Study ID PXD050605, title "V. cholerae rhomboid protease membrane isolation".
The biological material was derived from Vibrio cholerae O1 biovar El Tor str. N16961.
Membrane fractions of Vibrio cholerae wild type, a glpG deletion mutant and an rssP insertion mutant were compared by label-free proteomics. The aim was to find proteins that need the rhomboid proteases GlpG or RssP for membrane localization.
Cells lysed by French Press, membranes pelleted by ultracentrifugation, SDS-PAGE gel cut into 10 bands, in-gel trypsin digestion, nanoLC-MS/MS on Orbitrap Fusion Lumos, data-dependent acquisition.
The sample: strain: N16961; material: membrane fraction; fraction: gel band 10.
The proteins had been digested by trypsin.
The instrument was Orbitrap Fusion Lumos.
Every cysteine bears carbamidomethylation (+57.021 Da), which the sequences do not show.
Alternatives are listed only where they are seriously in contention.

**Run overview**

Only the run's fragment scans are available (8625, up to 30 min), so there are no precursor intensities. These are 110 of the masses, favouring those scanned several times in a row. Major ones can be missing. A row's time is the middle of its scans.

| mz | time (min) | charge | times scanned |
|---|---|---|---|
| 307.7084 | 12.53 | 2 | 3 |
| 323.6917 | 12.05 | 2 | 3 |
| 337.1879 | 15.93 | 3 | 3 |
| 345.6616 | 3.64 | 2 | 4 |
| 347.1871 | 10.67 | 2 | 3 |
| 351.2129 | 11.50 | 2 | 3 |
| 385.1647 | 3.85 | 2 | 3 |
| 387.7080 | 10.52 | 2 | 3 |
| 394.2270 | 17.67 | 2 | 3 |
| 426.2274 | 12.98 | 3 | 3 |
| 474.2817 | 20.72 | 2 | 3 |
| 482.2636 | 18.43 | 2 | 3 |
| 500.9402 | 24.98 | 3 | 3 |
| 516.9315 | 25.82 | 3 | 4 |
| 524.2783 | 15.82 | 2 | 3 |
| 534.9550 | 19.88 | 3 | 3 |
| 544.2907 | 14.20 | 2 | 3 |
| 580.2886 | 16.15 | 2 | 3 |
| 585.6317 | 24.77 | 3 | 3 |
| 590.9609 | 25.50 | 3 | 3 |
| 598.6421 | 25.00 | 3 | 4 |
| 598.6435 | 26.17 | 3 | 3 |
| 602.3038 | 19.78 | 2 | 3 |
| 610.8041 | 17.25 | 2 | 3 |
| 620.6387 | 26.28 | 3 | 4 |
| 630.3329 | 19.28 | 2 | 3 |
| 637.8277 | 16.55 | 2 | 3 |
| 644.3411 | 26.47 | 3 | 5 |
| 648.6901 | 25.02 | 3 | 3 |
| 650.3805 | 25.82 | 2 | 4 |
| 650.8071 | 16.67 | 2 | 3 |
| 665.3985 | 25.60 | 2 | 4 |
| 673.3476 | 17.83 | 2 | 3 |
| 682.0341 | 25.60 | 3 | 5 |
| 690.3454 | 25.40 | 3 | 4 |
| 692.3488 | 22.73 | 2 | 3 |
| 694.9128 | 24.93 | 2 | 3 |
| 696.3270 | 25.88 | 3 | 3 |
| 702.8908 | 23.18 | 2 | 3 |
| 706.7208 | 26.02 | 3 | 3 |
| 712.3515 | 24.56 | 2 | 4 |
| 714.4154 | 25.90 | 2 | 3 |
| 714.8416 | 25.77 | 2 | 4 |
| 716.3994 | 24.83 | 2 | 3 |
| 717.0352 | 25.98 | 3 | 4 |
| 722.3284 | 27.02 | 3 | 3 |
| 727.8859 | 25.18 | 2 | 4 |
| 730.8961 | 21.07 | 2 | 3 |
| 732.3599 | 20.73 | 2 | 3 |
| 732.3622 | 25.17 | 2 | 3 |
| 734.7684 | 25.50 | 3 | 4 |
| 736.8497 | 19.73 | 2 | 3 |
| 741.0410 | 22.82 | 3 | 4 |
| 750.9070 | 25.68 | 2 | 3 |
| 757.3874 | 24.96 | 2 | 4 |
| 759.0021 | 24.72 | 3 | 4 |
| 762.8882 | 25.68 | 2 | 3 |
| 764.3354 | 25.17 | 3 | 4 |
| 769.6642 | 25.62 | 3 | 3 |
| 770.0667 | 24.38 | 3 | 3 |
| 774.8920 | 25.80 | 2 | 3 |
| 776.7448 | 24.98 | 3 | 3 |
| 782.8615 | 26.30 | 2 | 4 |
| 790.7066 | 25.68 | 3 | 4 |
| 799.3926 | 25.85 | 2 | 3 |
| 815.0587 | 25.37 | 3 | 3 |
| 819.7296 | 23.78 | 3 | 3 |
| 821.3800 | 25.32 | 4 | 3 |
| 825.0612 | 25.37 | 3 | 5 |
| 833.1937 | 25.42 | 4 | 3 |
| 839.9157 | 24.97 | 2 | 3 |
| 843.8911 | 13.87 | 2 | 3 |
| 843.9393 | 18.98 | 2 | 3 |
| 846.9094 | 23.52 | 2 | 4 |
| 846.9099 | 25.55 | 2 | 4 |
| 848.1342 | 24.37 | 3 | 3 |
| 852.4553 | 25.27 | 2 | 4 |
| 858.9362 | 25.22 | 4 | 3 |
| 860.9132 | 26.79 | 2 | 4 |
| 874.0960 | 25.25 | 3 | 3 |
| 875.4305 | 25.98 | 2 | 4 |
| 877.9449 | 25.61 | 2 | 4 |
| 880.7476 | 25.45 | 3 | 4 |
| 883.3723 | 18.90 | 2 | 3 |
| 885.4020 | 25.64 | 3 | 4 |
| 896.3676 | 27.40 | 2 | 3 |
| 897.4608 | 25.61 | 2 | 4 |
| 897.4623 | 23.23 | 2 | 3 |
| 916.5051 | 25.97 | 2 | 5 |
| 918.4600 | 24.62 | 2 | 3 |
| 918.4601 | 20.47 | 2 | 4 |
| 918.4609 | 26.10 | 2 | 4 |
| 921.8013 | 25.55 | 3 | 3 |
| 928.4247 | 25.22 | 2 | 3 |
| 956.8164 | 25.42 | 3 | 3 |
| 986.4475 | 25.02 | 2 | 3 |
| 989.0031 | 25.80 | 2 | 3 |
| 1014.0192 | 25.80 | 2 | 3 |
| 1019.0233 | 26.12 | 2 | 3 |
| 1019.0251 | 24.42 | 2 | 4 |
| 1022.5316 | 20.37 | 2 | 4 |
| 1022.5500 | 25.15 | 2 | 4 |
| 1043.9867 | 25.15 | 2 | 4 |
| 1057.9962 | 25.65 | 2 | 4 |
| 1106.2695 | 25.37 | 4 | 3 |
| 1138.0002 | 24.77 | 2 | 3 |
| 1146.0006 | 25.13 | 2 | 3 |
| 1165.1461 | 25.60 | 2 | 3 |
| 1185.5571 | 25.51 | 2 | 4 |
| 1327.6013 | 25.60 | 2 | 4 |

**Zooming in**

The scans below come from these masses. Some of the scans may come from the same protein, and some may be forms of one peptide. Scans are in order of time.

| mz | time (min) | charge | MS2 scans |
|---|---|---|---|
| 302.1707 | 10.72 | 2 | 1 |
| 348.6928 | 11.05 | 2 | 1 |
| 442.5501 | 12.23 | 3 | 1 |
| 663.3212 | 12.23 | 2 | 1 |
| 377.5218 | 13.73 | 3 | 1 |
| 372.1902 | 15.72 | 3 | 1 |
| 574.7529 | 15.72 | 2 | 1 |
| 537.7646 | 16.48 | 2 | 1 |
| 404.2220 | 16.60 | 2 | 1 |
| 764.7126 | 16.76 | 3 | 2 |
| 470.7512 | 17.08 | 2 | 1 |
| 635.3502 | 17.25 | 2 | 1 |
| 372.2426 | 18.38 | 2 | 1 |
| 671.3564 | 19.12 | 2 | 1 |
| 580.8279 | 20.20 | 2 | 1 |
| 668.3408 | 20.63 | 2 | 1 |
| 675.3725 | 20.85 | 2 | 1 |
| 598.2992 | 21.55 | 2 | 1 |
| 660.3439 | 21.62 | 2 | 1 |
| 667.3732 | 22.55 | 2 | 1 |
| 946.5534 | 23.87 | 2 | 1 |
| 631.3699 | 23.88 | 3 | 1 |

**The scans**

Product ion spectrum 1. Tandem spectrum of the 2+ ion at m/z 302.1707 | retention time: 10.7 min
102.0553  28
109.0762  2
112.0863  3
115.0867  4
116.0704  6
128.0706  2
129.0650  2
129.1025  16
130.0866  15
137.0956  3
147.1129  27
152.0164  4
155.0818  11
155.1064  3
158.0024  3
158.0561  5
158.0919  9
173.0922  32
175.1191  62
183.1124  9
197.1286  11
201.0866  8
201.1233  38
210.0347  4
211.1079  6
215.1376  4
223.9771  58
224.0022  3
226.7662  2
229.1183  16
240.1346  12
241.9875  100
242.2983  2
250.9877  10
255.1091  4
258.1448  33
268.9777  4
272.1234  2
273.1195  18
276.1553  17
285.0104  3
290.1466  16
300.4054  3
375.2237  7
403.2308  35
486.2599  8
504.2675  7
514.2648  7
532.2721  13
Candidate peptides: none found

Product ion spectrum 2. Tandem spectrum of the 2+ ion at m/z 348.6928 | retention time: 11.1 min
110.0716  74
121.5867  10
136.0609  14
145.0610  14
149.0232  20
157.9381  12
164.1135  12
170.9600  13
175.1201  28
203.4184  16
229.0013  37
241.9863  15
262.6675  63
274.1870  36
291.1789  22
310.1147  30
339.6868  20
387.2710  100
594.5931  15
Candidate peptides: none found

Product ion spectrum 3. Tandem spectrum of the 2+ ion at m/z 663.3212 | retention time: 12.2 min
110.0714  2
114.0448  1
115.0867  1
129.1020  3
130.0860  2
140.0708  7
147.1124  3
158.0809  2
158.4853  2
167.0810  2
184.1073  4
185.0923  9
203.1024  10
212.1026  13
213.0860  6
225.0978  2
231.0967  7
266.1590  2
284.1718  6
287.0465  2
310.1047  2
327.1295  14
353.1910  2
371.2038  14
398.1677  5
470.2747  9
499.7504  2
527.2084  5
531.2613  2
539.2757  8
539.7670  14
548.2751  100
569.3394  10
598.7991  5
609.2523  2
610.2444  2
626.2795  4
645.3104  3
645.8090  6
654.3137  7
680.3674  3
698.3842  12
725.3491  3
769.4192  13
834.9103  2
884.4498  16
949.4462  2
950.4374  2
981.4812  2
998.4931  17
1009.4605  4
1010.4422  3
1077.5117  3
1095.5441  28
Candidate peptides: {"ETPNDAEVVSHK": "99%"}
Source protein: Proline--tRNA ligase (proS, Q9KTM7)
Assigned peaks:
| m/z | ion |
|---|---|
| 147.1124 | y1+ |
| 284.1718 | y2+ |
| 371.2038 | y3+ |
| 470.2747 | y4+ |
| 569.3394 | y5+ |
| 698.3842 | y6+ |
| 769.4192 | y7+ |
| 884.4498 | y8+ |
| 998.4931 | y9+ |
| 499.7504 | y9++ |
| 1095.5441 | y10+ |
| 548.2751 | y10++ |
| 598.7991 | y11++ |
| 231.0967 | b2+ |
| 129.1020 | y1-H2O+ |
| 130.0860 | y1-NH3+ |
| 266.1590 | y2-H2O+ |
| 353.1910 | y3-H2O+ |
| 680.3674 | y6-H2O+ |
| 539.2757 | y10-H2O++ |
| 539.7670 | y10-NH3++ |
| 213.0860 | b2-H2O+ |
| 610.2444 | b6-H2O+ |
| 203.1024 | a2+ |
| 654.3137 | precursor-H2O++ |
| 184.1073 | internal-PN-CO |
| 212.1026 | internal-PN |
| 225.0978 | internal-SH |
| 327.1295 | internal-PND |
| 398.1677 | internal-PNDA |
| 527.2084 | internal-PNDAE |
| 626.2795 | internal-PNDAEV |
| 110.0714 | imm. H |

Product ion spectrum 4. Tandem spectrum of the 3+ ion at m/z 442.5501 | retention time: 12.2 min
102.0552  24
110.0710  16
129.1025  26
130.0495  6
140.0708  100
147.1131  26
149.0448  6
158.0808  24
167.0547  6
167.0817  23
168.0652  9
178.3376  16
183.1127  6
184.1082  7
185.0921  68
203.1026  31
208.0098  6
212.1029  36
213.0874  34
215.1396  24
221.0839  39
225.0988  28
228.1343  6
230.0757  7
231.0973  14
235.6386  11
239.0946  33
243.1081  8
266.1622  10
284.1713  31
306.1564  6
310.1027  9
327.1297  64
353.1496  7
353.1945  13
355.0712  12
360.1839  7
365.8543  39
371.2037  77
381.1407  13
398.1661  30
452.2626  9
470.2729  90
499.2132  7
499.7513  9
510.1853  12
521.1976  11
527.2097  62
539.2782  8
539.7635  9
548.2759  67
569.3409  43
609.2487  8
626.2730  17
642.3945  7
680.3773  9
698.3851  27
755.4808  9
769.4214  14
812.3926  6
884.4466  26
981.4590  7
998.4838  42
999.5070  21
Same neutral mass as scan 3, in a different charge state and at about the same time. The peaks in common include scan 3's y4+, y5+, y6+, y7+, y8+, y9+, y9++ and y10++.
Candidate peptides: {"ETPNDAEVVSHK": "99%"}
Source protein: Proline--tRNA ligase (proS, Q9KTM7)
Assigned peaks:
| m/z | ion |
|---|---|
| 147.1131 | y1+ |
| 284.1713 | y2+ |
| 371.2037 | y3+ |
| 470.2729 | y4+ |
| 235.6386 | y4++ |
| 569.3409 | y5+ |
| 698.3851 | y6+ |
| 769.4214 | y7+ |
| 884.4466 | y8+ |
| 998.4838 | y9+ |
| 499.7513 | y9++ |
| 548.2759 | y10++ |
| 365.8543 | y10+++ |
| 231.0973 | b2+ |
| 129.1025 | y1-H2O+ |
| 266.1622 | y2-H2O+ |
| 353.1945 | y3-H2O+ |
| 452.2626 | y4-H2O+ |
| 680.3773 | y6-H2O+ |
| 981.4590 | y9-NH3+ |
| 539.7635 | y10-NH3++ |
| 213.0874 | b2-H2O+ |
| 102.0552 | a1+ |
| 203.1026 | a2+ |
| 184.1082 | internal-PN-CO |
| 212.1029 | internal-PN |
| 225.0988 | internal-SH |
| 230.0757 | internal-ND |
| 327.1297 | internal-PND |
| 398.1661 | internal-PNDA |
| 527.2097 | internal-PNDAE |
| 110.0710 | imm. H |

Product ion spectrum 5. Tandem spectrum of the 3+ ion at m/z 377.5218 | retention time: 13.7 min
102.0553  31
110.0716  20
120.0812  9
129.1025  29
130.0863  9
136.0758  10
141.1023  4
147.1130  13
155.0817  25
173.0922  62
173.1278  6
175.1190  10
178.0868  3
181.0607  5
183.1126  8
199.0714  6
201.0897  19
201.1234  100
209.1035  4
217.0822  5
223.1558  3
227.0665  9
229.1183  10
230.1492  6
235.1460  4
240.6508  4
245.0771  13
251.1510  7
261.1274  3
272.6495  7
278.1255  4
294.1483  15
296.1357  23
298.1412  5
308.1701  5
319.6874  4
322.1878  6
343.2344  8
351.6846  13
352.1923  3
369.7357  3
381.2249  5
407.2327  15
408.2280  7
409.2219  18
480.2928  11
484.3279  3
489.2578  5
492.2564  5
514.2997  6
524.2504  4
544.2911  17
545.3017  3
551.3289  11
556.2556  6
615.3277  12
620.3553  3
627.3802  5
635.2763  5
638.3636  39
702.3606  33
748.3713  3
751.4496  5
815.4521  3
Candidate peptides: {"AEDLSAHLM[Oxidation]K": "99%"}
Source protein: 3-ketoacyl-CoA thiolase (fadA, Q9KNI0)
Assigned peaks:
| m/z | ion |
|---|---|
| 147.1130 | y1+ |
| 294.1483 | y2+ |
| 407.2327 | y3+ |
| 544.2911 | y4+ |
| 272.6495 | y4++ |
| 615.3277 | y5+ |
| 308.1701 | y5++ |
| 702.3606 | y6+ |
| 351.6846 | y6++ |
| 815.4521 | y7+ |
| 408.2280 | y7++ |
| 201.0897 | b2+ |
| 129.1025 | y1-H2O+ |
| 130.0863 | y1-NH3+ |
| 230.1492 | y2-CH4SO+ |
| 343.2344 | y3-CH4SO+ |
| 480.2928 | y4-CH4SO+ |
| 240.6508 | y4-CH4SO++ |
| 551.3289 | y5-CH4SO+ |
| 638.3636 | y6-CH4SO+ |
| 319.6874 | y6-CH4SO++ |
| 751.4496 | y7-CH4SO+ |
| 173.0922 | a2+ |
| 278.1255 | internal-SAH-H2O |
| 296.1357 | internal-SAH |
| 322.1878 | internal-AHL |
| 409.2219 | internal-LSAH |
| 102.0553 | imm. E |
| 110.0716 | imm. H |

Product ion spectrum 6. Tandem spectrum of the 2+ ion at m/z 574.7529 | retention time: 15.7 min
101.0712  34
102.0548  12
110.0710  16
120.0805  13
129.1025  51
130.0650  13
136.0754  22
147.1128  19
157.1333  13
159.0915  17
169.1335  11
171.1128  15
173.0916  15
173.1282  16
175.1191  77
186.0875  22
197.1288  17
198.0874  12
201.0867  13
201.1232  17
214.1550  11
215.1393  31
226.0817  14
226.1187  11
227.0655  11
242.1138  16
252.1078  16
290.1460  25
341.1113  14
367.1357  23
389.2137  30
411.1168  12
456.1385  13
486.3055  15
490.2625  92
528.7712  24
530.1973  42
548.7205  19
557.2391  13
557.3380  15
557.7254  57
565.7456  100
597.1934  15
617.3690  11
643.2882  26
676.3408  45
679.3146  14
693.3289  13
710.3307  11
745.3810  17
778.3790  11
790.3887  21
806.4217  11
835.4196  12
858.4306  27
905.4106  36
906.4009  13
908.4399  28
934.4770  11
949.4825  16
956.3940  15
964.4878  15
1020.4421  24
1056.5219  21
Candidate peptides: {"QDDNWTVDR": "99%"}
Source protein: Pyridoxine/pyridoxamine 5'-phosphate oxidase (pdxH, Q9KKM4)
Assigned peaks:
| m/z | ion |
|---|---|
| 175.1191 | y1+ |
| 290.1460 | y2+ |
| 389.2137 | y3+ |
| 490.2625 | y4+ |
| 676.3408 | y5+ |
| 790.3887 | y6+ |
| 905.4106 | y7+ |
| 1020.4421 | y8+ |
| 226.0817 | b2-H2O+ |
| 227.0655 | b2-NH3+ |
| 341.1113 | b3-H2O+ |
| 456.1385 | b4-NH3+ |
| 101.0712 | a1+ |
| 565.7456 | precursor-H2O++ |
| 159.0915 | imm. W |

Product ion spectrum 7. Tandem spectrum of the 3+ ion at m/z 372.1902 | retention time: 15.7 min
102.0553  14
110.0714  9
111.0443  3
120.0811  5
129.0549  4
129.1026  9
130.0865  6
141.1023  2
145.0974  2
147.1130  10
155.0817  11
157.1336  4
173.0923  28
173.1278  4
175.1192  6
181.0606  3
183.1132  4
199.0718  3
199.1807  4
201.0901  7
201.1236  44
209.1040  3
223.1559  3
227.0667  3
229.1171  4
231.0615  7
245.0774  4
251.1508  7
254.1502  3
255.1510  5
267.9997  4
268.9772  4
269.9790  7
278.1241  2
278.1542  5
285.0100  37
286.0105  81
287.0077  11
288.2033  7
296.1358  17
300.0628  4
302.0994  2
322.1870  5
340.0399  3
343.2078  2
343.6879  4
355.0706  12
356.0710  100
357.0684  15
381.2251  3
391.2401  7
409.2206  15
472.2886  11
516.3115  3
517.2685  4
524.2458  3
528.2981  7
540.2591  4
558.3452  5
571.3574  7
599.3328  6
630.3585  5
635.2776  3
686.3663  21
Against scan 5, the neutral mass is about 15.99 Da lighter. The peaks in common include that scan's b2+ and y1+. Moved by the same mass: scan 5's y2+ to 278.1542, y3+ to 391.2401, y4+ to 528.2981, y5+ to 599.3328, y6+ to 686.3663.
Candidate peptides: {"AEDLSAHLMK": "99%"}
Source protein: 3-ketoacyl-CoA thiolase (fadA, Q9KNI0)
Assigned peaks:
| m/z | ion |
|---|---|
| 147.1130 | y1+ |
| 278.1542 | y2+ |
| 391.2401 | y3+ |
| 528.2981 | y4+ |
| 599.3328 | y5+ |
| 686.3663 | y6+ |
| 343.6879 | y6++ |
| 201.0901 | b2+ |
| 129.1026 | y1-H2O+ |
| 130.0865 | y1-NH3+ |
| 173.0923 | a2+ |
| 102.0553 | imm. E |
| 110.0714 | imm. H |

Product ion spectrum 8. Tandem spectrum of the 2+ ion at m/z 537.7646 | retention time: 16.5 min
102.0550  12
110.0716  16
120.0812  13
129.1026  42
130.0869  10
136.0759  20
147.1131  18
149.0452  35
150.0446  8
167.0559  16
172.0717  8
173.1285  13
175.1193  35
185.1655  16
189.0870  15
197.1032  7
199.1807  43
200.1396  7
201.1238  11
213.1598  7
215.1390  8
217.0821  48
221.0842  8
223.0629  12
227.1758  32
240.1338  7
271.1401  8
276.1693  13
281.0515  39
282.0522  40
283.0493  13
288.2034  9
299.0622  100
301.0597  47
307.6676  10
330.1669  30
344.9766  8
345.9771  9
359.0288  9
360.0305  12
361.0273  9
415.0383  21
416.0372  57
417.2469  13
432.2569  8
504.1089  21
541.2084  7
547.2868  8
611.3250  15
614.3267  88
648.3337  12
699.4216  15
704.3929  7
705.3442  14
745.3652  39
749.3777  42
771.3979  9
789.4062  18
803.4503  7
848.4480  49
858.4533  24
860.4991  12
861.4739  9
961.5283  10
Candidate peptides: {"SEIMPINDR": "98%"}
Source protein: Dual-specificity RNA methyltransferase RlmN (rlmN, Q9KTX3)
Assigned peaks:
| m/z | ion |
|---|---|
| 175.1193 | y1+ |
| 614.3267 | y5+ |
| 307.6676 | y5++ |
| 745.3652 | y6+ |
| 858.4533 | y7+ |
| 217.0821 | b2+ |
| 330.1669 | b3+ |
| 189.0870 | a2+ |
| 102.0550 | imm. E |

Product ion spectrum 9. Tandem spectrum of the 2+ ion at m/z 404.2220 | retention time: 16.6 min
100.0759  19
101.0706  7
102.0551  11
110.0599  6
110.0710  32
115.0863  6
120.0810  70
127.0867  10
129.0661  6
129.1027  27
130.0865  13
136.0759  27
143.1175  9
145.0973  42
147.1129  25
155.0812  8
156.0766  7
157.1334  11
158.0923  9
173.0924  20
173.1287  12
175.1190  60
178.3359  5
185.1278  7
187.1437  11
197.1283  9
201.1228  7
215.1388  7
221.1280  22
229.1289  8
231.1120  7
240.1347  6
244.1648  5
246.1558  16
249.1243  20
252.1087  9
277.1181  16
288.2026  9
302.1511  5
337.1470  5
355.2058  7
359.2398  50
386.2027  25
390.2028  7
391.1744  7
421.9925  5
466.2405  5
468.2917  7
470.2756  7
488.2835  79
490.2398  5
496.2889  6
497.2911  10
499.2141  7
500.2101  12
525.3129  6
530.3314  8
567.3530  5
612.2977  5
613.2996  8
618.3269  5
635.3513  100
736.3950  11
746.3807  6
Candidate peptides: {"ATFELAR": "98%"}
Source protein: Autoinducer 2-binding periplasmic protein LuxP (VC_1325, Q9KSD3)
Assigned peaks:
| m/z | ion |
|---|---|
| 175.1190 | y1+ |
| 246.1558 | y2+ |
| 359.2398 | y3+ |
| 488.2835 | y4+ |
| 635.3513 | y5+ |
| 736.3950 | y6+ |
| 173.0924 | b2+ |
| 158.0923 | y1-NH3+ |
| 229.1289 | y2-NH3+ |
| 470.2756 | y4-H2O+ |
| 618.3269 | y5-NH3+ |
| 155.0812 | b2-H2O+ |
| 302.1511 | b3-H2O+ |
| 145.0973 | a2+ |
| 157.1334 | internal-LA-CO |
| 185.1278 | internal-LA |
| 221.1280 | internal-TF-CO |
| 231.1120 | internal-TF-H2O |
| 249.1243 | internal-TF |
| 277.1181 | internal-FE |
| 390.2028 | internal-FEL |
| 102.0551 | imm. E |
| 120.0810 | imm. F |

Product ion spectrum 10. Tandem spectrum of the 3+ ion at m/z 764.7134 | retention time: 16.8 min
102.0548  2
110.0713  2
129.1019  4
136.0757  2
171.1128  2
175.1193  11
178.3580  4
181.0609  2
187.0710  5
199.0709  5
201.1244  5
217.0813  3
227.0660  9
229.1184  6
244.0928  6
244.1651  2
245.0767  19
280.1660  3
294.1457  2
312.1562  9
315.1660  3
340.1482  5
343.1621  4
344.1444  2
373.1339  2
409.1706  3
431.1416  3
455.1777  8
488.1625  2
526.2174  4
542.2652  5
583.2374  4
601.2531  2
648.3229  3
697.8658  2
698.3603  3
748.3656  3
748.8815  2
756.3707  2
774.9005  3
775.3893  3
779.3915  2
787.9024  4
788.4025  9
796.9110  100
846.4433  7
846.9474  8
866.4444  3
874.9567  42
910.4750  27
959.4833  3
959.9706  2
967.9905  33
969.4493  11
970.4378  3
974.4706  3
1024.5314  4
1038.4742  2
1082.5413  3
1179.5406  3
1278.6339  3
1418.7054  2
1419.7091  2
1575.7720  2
Candidate peptides: {"EDIDAGVPTVVARPNSEHTER": "99%"}
Source protein: Iron-sulfur cluster carrier protein (VC_1037, Q9KT68)
Assigned peaks:
| m/z | ion |
|---|---|
| 175.1193 | y1+ |
| 542.2652 | y4+ |
| 969.4493 | y8+ |
| 648.3229 | y11++ |
| 697.8658 | y12++ |
| 796.9110 | y14++ |
| 846.4433 | y15++ |
| 874.9567 | y16++ |
| 910.4750 | y17++ |
| 967.9905 | y18++ |
| 1024.5314 | y19++ |
| 245.0767 | b2+ |
| 601.2531 | b6+ |
| 1179.5406 | y10-NH3+ |
| 1278.6339 | y11-NH3+ |
| 1575.7720 | y14-NH3+ |
| 787.9024 | y14-H2O++ |
| 788.4025 | y14-NH3++ |
| 866.4444 | y16-NH3++ |
| 959.4833 | y18-NH3++ |
| 227.0660 | b2-H2O+ |
| 340.1482 | b3-H2O+ |
| 455.1777 | b4-H2O+ |
| 526.2174 | b5-H2O+ |
| 583.2374 | b6-H2O+ |
| 102.0548 | a1+ |
| 217.0813 | a2+ |
| 171.1128 | internal-VA |
| 187.0710 | internal-DA |
| 201.1244 | internal-TV |
| 229.1184 | internal-DI |
| 244.0928 | internal-DAG |
| 343.1621 | internal-DAGV |
| 344.1444 | internal-DID |
| 110.0713 | imm. H |
| 846.9474 | y15++ 13C |

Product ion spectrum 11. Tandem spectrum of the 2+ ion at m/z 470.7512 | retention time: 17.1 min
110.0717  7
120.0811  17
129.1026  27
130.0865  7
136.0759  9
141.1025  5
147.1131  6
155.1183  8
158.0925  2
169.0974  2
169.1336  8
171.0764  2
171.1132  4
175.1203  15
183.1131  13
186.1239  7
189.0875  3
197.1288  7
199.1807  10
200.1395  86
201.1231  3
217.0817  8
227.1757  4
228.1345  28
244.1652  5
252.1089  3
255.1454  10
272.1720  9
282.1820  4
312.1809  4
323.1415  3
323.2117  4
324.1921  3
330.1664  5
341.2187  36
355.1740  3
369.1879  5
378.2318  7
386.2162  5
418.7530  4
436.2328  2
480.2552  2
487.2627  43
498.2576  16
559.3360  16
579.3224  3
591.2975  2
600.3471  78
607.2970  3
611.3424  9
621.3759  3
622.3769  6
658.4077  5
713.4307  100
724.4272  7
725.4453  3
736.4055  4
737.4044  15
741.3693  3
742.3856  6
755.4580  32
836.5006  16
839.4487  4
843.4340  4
Candidate peptides: {"TDLIWHR": "90%"}
Source protein: Lipoprotein (VC_1997, Q9KQK1)
Assigned peaks:
| m/z | ion |
|---|---|
| 175.1203 | y1+ |
| 312.1809 | y2+ |
| 498.2576 | y3+ |
| 611.3424 | y4+ |
| 724.4272 | y5+ |
| 839.4487 | y6+ |
| 217.0817 | b2+ |
| 330.1664 | b3+ |
| 158.0925 | y1-NH3+ |
| 189.0875 | a2+ |
| 110.0717 | imm. H |
Probable co-eluting peptide: NLLITNPR (2+), giving b2+ 228.1345, y2+ 272.1720, b3+ 341.2187, y3+ 386.2162, y4+ 487.2627, y5+ 600.3471, y6+ 713.4307

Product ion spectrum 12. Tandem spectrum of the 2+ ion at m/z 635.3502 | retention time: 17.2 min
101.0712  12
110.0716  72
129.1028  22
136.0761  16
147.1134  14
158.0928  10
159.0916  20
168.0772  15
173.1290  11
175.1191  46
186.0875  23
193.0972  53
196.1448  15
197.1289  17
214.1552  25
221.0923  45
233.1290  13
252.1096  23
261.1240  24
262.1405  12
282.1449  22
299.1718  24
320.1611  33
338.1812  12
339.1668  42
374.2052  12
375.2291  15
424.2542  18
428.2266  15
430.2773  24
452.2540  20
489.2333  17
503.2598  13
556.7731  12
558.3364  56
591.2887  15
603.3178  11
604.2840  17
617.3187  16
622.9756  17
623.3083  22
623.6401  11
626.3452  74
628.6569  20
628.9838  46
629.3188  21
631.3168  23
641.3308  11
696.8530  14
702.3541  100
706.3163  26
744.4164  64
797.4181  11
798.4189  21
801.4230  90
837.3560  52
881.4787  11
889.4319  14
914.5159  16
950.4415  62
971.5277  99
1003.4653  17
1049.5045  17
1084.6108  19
Candidate peptides: {"QGIGLVAQQAER": "99%"}
Source protein: Biopolymer transport protein ExbB-related protein (VC_1547, Q9KRT8)
Assigned peaks:
| m/z | ion |
|---|---|
| 175.1191 | y1+ |
| 503.2598 | y4+ |
| 631.3168 | y5+ |
| 702.3541 | y6+ |
| 801.4230 | y7+ |
| 971.5277 | y9+ |
| 1084.6108 | y10+ |
| 186.0875 | b2+ |
| 299.1718 | b3+ |
| 168.0772 | b2-H2O+ |
| 282.1449 | b3-NH3+ |
| 338.1812 | b4-H2O+ |
| 339.1668 | b4-NH3+ |
| 452.2540 | b5-NH3+ |
| 101.0712 | a1+ |
| 158.0928 | a2+ |
| 626.3452 | precursor-H2O++ |
Probable co-eluting peptide: GYVLMDYHSGK (2+), giving y1+ 147.1134, b2+ 221.0923, b3+ 320.1611, y4+ 428.2266, y5+ 591.2887, y6+ 706.3163, y7+ 837.3560, y8+ 950.4415, y9+ 1049.5045

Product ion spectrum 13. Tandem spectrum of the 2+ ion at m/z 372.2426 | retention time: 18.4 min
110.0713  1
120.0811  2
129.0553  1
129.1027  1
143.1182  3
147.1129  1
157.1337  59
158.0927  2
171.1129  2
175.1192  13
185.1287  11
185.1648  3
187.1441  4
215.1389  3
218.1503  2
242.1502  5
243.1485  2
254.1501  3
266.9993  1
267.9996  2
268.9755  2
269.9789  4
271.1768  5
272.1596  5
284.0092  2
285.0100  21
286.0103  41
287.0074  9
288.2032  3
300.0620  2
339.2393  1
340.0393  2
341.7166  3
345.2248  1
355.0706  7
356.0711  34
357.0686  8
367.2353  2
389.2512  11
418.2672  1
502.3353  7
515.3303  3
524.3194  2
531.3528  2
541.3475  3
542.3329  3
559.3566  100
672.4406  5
Candidate peptides: {"ALGLTIR": "99%"}
Source protein: 3-ketoacyl-CoA thiolase (fadA, Q9KNI0)
Assigned peaks:
| m/z | ion |
|---|---|
| 175.1192 | y1+ |
| 288.2032 | y2+ |
| 389.2512 | y3+ |
| 502.3353 | y4+ |
| 559.3566 | y5+ |
| 672.4406 | y6+ |
| 185.1287 | b2+ |
| 242.1502 | b3+ |
| 158.0927 | y1-NH3+ |
| 271.1768 | y2-NH3+ |
| 541.3475 | y5-H2O+ |
| 542.3329 | y5-NH3+ |
| 157.1337 | a2+ |
| 143.1182 | internal-LG-CO |
| 171.1129 | internal-LG |
| 187.1441 | internal-LT-CO |
| 215.1389 | internal-LT |
| 254.1501 | internal-GLT-H2O |
| 272.1596 | internal-GLT |

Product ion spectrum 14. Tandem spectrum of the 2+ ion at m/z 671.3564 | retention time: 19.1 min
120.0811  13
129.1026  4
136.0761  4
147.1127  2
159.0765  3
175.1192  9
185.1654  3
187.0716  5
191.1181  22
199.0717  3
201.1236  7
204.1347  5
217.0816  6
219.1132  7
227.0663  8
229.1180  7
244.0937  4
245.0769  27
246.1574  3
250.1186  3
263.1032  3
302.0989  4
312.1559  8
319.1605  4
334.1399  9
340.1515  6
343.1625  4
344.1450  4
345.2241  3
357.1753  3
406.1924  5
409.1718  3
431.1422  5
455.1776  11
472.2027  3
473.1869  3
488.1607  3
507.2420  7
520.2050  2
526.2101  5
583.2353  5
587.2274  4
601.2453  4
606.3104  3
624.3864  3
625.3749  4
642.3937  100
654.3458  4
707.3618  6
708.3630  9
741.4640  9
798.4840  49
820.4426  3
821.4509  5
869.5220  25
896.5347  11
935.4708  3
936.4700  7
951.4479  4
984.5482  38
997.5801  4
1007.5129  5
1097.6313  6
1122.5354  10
Compared with scan 10, this peptide measures about 950.42 Da lighter. Recurring here: scan 10's b2+, b6+ and y1+.
Candidate peptides: {"EDIDAGVPTVVAR": "99%"}
Source protein: Iron-sulfur cluster carrier protein (VC_1037, Q9KT68)
Assigned peaks:
| m/z | ion |
|---|---|
| 175.1192 | y1+ |
| 246.1574 | y2+ |
| 345.2241 | y3+ |
| 642.3937 | y6+ |
| 741.4640 | y7+ |
| 798.4840 | y8+ |
| 869.5220 | y9+ |
| 984.5482 | y10+ |
| 1097.6313 | y11+ |
| 245.0769 | b2+ |
| 473.1869 | b4+ |
| 601.2453 | b6+ |
| 624.3864 | y6-H2O+ |
| 227.0663 | b2-H2O+ |
| 340.1515 | b3-H2O+ |
| 455.1776 | b4-H2O+ |
| 526.2101 | b5-H2O+ |
| 583.2353 | b6-H2O+ |
| 217.0816 | a2+ |
| 159.0765 | internal-DA-CO |
| 187.0716 | internal-DA |
| 201.1236 | internal-TV |
| 229.1180 | internal-DI |
| 244.0937 | internal-DAG |
| 343.1625 | internal-DAGV |
| 344.1450 | internal-DID |
| 357.1753 | internal-IDAG |

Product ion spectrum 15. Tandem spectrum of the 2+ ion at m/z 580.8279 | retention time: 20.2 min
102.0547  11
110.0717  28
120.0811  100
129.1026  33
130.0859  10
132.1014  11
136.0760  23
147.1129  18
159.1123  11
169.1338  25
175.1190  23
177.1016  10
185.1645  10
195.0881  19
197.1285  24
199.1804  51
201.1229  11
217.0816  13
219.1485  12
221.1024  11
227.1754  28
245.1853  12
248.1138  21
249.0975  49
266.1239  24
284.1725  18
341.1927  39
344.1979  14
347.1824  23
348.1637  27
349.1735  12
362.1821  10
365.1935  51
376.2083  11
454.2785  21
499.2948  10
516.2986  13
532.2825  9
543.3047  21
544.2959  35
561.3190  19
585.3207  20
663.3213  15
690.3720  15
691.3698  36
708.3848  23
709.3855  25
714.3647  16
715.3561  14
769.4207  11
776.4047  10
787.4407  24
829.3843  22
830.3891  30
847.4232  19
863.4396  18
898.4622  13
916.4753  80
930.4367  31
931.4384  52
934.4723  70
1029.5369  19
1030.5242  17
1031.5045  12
Candidate peptides: {"ILASLMTQAGR": "99%"}
Source protein: DNA-binding response regulator (VC_A1105, Q9KKK0)
Assigned peaks:
| m/z | ion |
|---|---|
| 175.1190 | y1+ |
| 532.2825 | y5+ |
| 663.3213 | y6+ |
| 776.4047 | y7+ |
| 863.4396 | y8+ |
| 934.4723 | y9+ |
| 227.1754 | b2+ |
| 916.4753 | y9-H2O+ |
| 1029.5369 | y10-H2O+ |
| 1030.5242 | y10-NH3+ |
| 199.1804 | a2+ |
Probable co-eluting peptide: QHVPVFVTDEMIGHK (3+), giving y1+ 147.1129, b2+ 266.1239, y2+ 284.1725, y3+ 341.1927, b3+ 365.1935, y4+ 454.2785, y5+ 585.3207, b6+ 708.3848, y7+ 829.3843, y8+ 930.4367

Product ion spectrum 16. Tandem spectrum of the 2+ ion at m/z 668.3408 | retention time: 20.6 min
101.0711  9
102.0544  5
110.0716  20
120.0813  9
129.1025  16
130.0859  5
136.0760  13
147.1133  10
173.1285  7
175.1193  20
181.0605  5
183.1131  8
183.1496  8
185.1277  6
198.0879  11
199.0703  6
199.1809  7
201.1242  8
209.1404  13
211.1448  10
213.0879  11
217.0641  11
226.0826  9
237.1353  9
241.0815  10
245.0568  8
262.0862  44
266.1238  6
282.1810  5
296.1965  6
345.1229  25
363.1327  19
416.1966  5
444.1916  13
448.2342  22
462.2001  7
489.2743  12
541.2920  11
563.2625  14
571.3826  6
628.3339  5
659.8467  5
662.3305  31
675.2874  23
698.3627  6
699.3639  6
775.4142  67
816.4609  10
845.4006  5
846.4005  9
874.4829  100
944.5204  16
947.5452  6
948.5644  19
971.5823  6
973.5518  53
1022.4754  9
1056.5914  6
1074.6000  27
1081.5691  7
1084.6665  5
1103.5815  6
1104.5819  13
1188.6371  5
Candidate peptides: {"M[Oxidation]NTVVIVDCLR": "99%"}
Source protein: 3-ketoacyl-CoA thiolase (fadA, Q9KNI0)
Assigned peaks:
| m/z | ion |
|---|---|
| 175.1193 | y1+ |
| 448.2342 | y3+ |
| 563.2625 | y4+ |
| 662.3305 | y5+ |
| 775.4142 | y6+ |
| 874.4829 | y7+ |
| 973.5518 | y8+ |
| 1074.6000 | y9+ |
| 1188.6371 | y10+ |
| 262.0862 | b2+ |
| 363.1327 | b3+ |
| 462.2001 | b4+ |
| 1056.5914 | y9-H2O+ |
| 198.0879 | b2-CH4SO+ |
| 245.0568 | b2-NH3+ |
| 345.1229 | b3-H2O+ |
| 444.1916 | b4-H2O+ |
| 173.1285 | internal-TV-CO |
| 183.1131 | internal-TV-H2O |
| 201.1242 | internal-TV |

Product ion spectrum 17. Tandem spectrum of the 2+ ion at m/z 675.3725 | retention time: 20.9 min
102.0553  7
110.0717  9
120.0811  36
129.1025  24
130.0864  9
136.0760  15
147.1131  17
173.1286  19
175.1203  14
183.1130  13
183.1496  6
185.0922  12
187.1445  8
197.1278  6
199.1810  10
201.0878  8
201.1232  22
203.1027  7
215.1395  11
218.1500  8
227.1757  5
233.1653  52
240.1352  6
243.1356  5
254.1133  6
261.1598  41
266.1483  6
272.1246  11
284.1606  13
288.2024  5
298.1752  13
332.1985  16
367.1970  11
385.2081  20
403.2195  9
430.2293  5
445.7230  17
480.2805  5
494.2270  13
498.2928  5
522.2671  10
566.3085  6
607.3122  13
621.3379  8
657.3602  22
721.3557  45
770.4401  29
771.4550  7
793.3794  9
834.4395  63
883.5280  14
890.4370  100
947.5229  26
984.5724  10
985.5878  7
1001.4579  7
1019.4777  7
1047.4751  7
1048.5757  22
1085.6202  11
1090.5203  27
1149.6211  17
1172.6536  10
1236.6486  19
Candidate peptides: {"ISTTLINLM[Oxidation]EAK": "99%"}
Source protein: 3-ketoacyl-CoA thiolase (fadA, Q9KNI0)
Assigned peaks:
| m/z | ion |
|---|---|
| 147.1131 | y1+ |
| 218.1500 | y2+ |
| 494.2270 | y4+ |
| 607.3122 | y5+ |
| 721.3557 | y6+ |
| 834.4395 | y7+ |
| 947.5229 | y8+ |
| 1048.5757 | y9+ |
| 1149.6211 | y10+ |
| 1236.6486 | y11+ |
| 201.1232 | b2+ |
| 403.2195 | b4+ |
| 129.1025 | y1-H2O+ |
| 130.0864 | y1-NH3+ |
| 430.2293 | y4-CH4SO+ |
| 657.3602 | y6-CH4SO+ |
| 770.4401 | y7-CH4SO+ |
| 883.5280 | y8-CH4SO+ |
| 984.5724 | y9-CH4SO+ |
| 1085.6202 | y10-CH4SO+ |
| 566.3085 | y10-H2O++ |
| 1172.6536 | y11-CH4SO+ |
| 183.1130 | b2-H2O+ |
| 284.1606 | b3-H2O+ |
| 385.2081 | b4-H2O+ |
| 498.2928 | b5-H2O+ |
| 173.1286 | a2+ |
| 102.0553 | imm. E |

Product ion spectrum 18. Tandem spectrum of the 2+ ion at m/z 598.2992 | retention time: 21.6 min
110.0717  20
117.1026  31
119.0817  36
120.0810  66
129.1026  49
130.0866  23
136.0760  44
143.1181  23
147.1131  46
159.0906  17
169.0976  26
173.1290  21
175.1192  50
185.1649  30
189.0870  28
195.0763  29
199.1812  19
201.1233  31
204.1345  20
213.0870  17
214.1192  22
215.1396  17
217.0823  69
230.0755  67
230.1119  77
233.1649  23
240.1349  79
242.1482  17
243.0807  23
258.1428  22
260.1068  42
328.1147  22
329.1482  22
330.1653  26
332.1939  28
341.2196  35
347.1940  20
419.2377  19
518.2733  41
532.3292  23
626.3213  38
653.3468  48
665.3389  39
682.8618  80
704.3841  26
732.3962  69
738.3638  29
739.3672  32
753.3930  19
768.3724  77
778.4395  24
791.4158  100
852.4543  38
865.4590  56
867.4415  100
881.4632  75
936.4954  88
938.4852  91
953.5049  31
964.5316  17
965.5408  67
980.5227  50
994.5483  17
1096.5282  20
Candidate peptides: {"VCASLFWQGK": "99%"}
Source protein: Iron-sulfur cluster carrier protein (VC_1037, Q9KT68)
Assigned peaks:
| m/z | ion |
|---|---|
| 147.1131 | y1+ |
| 204.1345 | y2+ |
| 332.1939 | y3+ |
| 518.2733 | y4+ |
| 665.3389 | y5+ |
| 865.4590 | y7+ |
| 936.4954 | y8+ |
| 1096.5282 | y9+ |
| 260.1068 | b2+ |
| 129.1026 | y1-H2O+ |
| 130.0866 | y1-NH3+ |
| 120.0810 | imm. F |
| 159.0906 | imm. W |

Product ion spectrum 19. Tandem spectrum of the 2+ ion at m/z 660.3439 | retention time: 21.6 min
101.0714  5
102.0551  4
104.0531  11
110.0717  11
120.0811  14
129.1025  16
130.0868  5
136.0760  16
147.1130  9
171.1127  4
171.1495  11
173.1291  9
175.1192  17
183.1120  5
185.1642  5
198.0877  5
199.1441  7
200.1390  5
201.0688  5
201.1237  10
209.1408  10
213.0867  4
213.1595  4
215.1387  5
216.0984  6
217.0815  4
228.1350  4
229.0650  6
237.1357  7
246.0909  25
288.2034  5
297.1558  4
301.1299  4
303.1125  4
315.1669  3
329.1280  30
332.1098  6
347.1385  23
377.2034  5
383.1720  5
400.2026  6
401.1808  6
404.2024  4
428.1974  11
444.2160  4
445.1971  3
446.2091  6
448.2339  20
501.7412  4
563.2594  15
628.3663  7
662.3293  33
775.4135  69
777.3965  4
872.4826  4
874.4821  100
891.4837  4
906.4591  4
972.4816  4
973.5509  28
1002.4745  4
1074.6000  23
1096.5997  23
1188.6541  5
Relative to scan 16, the neutral mass is about 15.99 Da lighter. The peaks in common include that scan's y1+, y3+, y4+, y5+, y6+, y7+, y8+ and y9+. Moved by the same mass: scan 16's b2+ to 246.0909, b3+ to 347.1385, b4+ to 446.2091.
Candidate peptides: {"MNTVVIVDCLR": "99%"}
Source protein: 3-ketoacyl-CoA thiolase (fadA, Q9KNI0)
Assigned peaks:
| m/z | ion |
|---|---|
| 175.1192 | y1+ |
| 288.2034 | y2+ |
| 448.2339 | y3+ |
| 563.2594 | y4+ |
| 662.3293 | y5+ |
| 775.4135 | y6+ |
| 874.4821 | y7+ |
| 973.5509 | y8+ |
| 1074.6000 | y9+ |
| 246.0909 | b2+ |
| 347.1385 | b3+ |
| 446.2091 | b4+ |
| 229.0650 | b2-NH3+ |
| 329.1280 | b3-H2O+ |
| 428.1974 | b4-H2O+ |
| 171.1495 | internal-VV-CO |
| 173.1291 | internal-TV-CO |
| 183.1120 | internal-TV-H2O |
| 185.1642 | internal-VI-CO |
| 198.0877 | internal-NT-H2O |
| 199.1441 | internal-VV |
| 201.1237 | internal-TV |
| 213.1595 | internal-VI |
| 216.0984 | internal-NT |
| 297.1558 | internal-NTV-H2O |
| 315.1669 | internal-NTV |
| 104.0531 | imm. M |

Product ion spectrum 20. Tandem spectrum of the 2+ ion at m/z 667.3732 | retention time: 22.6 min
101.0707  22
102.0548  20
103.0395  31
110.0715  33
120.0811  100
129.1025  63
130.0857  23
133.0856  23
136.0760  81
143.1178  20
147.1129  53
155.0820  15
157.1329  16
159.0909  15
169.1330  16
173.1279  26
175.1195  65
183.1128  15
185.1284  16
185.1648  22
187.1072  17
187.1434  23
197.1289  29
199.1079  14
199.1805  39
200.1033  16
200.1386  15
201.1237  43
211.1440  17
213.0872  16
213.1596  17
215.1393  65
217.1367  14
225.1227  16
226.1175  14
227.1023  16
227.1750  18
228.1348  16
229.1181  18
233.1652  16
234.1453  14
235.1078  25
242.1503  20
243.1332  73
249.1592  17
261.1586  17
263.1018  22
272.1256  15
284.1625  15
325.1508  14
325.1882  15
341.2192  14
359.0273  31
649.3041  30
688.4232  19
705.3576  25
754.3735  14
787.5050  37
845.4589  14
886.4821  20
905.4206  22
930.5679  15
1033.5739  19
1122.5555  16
Compared with scan 17, this peptide measures about 16.00 Da lighter. The peaks in common include that scan's b2+ and y1+. Moved by the same mass: that scan's y6+ to 705.3576.
Candidate peptides: {"ISTTLINLMEAK": "90%"}
Source protein: 3-ketoacyl-CoA thiolase (fadA, Q9KNI0)
Assigned peaks:
| m/z | ion |
|---|---|
| 147.1129 | y1+ |
| 705.3576 | y6+ |
| 201.1237 | b2+ |
| 129.1025 | y1-H2O+ |
| 130.0857 | y1-NH3+ |
| 200.1386 | y2-H2O+ |
| 183.1128 | b2-H2O+ |
| 284.1625 | b3-H2O+ |
| 173.1279 | a2+ |
| 102.0548 | imm. E |

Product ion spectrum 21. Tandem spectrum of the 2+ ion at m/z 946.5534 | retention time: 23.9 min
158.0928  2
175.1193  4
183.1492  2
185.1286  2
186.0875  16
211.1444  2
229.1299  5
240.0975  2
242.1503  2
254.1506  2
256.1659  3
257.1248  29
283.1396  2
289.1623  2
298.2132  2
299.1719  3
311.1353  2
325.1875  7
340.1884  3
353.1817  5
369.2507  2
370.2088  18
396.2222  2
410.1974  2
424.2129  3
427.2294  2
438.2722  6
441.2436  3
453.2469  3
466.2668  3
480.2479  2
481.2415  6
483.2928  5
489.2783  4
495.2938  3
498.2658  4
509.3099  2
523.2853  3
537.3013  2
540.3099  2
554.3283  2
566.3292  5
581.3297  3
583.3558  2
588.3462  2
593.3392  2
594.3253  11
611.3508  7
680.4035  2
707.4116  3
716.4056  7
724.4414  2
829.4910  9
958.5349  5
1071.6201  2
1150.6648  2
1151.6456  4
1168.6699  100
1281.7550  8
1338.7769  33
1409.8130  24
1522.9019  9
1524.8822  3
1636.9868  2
Candidate peptides: {"NAALLAGLPIEIGAVTVNR": "99%"}
Source protein: 3-ketoacyl-CoA thiolase (fadA, Q9KNI0)
Assigned peaks:
| m/z | ion |
|---|---|
| 175.1193 | y1+ |
| 289.1623 | y2+ |
| 489.2783 | y4+ |
| 588.3462 | y5+ |
| 716.4056 | y7+ |
| 829.4910 | y8+ |
| 958.5349 | y9+ |
| 1071.6201 | y10+ |
| 1168.6699 | y11+ |
| 1281.7550 | y12+ |
| 1338.7769 | y13+ |
| 1409.8130 | y14+ |
| 1522.9019 | y15+ |
| 186.0875 | b2+ |
| 257.1248 | b3+ |
| 370.2088 | b4+ |
| 483.2928 | b5+ |
| 554.3283 | b6+ |
| 611.3508 | b7+ |
| 724.4414 | b8+ |
| 1150.6648 | y11-H2O+ |
| 1151.6456 | y11-NH3+ |
| 240.0975 | b3-NH3+ |
| 353.1817 | b4-NH3+ |
| 466.2668 | b5-NH3+ |
| 537.3013 | b6-NH3+ |
| 593.3392 | b7-H2O+ |
| 594.3253 | b7-NH3+ |
| 707.4116 | b8-NH3+ |
| 158.0928 | a2+ |
| 229.1299 | a3+ |
| 583.3558 | a7+ |
| 183.1492 | internal-LP-CO |
| 185.1286 | internal-AL |
| 211.1444 | internal-LP |
| 242.1503 | internal-LAG |
| 256.1659 | internal-AAL |
| 298.2132 | internal-ALL |
| 340.1884 | internal-PIE |
| 369.2507 | internal-AALL |
| 581.3297 | internal-PIEIGA |

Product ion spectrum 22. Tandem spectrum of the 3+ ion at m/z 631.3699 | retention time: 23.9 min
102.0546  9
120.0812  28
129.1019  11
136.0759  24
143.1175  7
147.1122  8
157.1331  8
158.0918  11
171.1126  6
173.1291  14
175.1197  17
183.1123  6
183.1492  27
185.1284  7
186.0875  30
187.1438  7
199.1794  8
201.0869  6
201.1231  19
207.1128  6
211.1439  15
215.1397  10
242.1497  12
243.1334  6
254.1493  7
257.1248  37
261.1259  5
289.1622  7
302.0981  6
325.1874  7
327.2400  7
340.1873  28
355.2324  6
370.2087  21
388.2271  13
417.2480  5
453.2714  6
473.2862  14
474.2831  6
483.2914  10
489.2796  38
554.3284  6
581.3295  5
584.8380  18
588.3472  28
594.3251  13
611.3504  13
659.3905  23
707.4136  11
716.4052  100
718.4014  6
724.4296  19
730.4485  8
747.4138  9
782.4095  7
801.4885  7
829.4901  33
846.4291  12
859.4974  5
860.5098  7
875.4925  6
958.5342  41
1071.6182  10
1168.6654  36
Same neutral mass as scan 21, at another charge and at about the same time. Recurring here: that scan's y2+, y4+, y5+, y7+, y8+, y9+, y10+ and y11+.
Candidate peptides: {"NAALLAGLPIEIGAVTVNR": "99%"}
Source protein: 3-ketoacyl-CoA thiolase (fadA, Q9KNI0)
Assigned peaks:
| m/z | ion |
|---|---|
| 175.1197 | y1+ |
| 289.1622 | y2+ |
| 388.2271 | y3+ |
| 489.2796 | y4+ |
| 588.3472 | y5+ |
| 659.3905 | y6+ |
| 716.4052 | y7+ |
| 829.4901 | y8+ |
| 958.5342 | y9+ |
| 1071.6182 | y10+ |
| 1168.6654 | y11+ |
| 584.8380 | y11++ |
| 186.0875 | b2+ |
| 257.1248 | b3+ |
| 370.2087 | b4+ |
| 483.2914 | b5+ |
| 554.3284 | b6+ |
| 611.3504 | b7+ |
| 724.4296 | b8+ |
| 594.3251 | b7-NH3+ |
| 707.4136 | b8-NH3+ |
| 158.0918 | a2+ |
| 143.1175 | internal-GL-CO |
| 157.1331 | internal-AL-CO |
| 171.1126 | internal-GL |
| 173.1291 | internal-VT-CO |
| 183.1123 | internal-VT-H2O |
| 183.1492 | internal-LP-CO |
| 185.1284 | internal-AL |
| 201.1231 | internal-VT |
| 211.1439 | internal-LP |
| 215.1397 | internal-IE-CO |
| 242.1497 | internal-LAG |
| 243.1334 | internal-IE |
| 340.1873 | internal-PIE |
| 355.2324 | internal-LLAG |
| 453.2714 | internal-LPIE |
| 581.3295 | internal-PIEIGA |
| 102.0546 | imm. E |

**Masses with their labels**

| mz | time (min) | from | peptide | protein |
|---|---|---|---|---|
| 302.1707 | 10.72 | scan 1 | unassigned | - |
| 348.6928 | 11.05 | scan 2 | unassigned | - |
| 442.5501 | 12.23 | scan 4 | ETPNDAEVVSHK | proS |
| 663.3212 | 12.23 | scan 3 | ETPNDAEVVSHK | proS |
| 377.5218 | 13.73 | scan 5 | AEDLSAHLM[Oxidation]K | fadA |
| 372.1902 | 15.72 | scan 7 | AEDLSAHLMK | fadA |
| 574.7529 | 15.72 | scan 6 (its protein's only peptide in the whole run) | QDDNWTVDR | pdxH (rests on one peptide) |
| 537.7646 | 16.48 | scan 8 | SEIMPINDR | rlmN |
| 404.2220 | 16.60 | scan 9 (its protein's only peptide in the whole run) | ATFELAR | Autoinducer 2-binding periplasmic protein LuxP (Q9KSD3) (rests on one peptide) |
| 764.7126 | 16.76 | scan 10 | EDIDAGVPTVVARPNSEHTER | Iron-sulfur cluster carrier protein (Q9KT68) |
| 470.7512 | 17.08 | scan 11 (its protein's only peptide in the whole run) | TDLIWHR | Lipoprotein (Q9KQK1) (rests on one peptide) |
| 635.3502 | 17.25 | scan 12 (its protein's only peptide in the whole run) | QGIGLVAQQAER | Biopolymer transport protein ExbB-related protein (Q9KRT8) (rests on one peptide) |
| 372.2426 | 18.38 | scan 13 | ALGLTIR | fadA |
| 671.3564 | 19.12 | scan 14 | EDIDAGVPTVVAR | Iron-sulfur cluster carrier protein (Q9KT68) |
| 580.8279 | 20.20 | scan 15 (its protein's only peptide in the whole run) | ILASLMTQAGR | DNA-binding response regulator (Q9KKK0) (rests on one peptide) |
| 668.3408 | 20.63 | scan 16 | M[Oxidation]NTVVIVDCLR | fadA |
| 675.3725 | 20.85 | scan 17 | ISTTLINLM[Oxidation]EAK | fadA |
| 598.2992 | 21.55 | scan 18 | VCASLFWQGK | Iron-sulfur cluster carrier protein (Q9KT68) |
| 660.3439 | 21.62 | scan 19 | MNTVVIVDCLR | fadA |
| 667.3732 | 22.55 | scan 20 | ISTTLINLMEAK | fadA |
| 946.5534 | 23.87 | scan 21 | NAALLAGLPIEIGAVTVNR | fadA |
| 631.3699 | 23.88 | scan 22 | NAALLAGLPIEIGAVTVNR | fadA |

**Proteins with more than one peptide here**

- Scans 5, 7, 13, 16, 17, 19, 20, 21 and 22: 5 peptides of 3-ketoacyl-CoA thiolase (fadA, Q9KNI0). These scans cover residues 1-11, 27-36, 71-89, 258-264 and 352-363 of its 387 residues.
- Scans 10, 14 and 18: 3 peptides of Iron-sulfur cluster carrier protein (VC_1037, Q9KT68). These scans cover residues 333-353 and 361-370 of its 382 residues.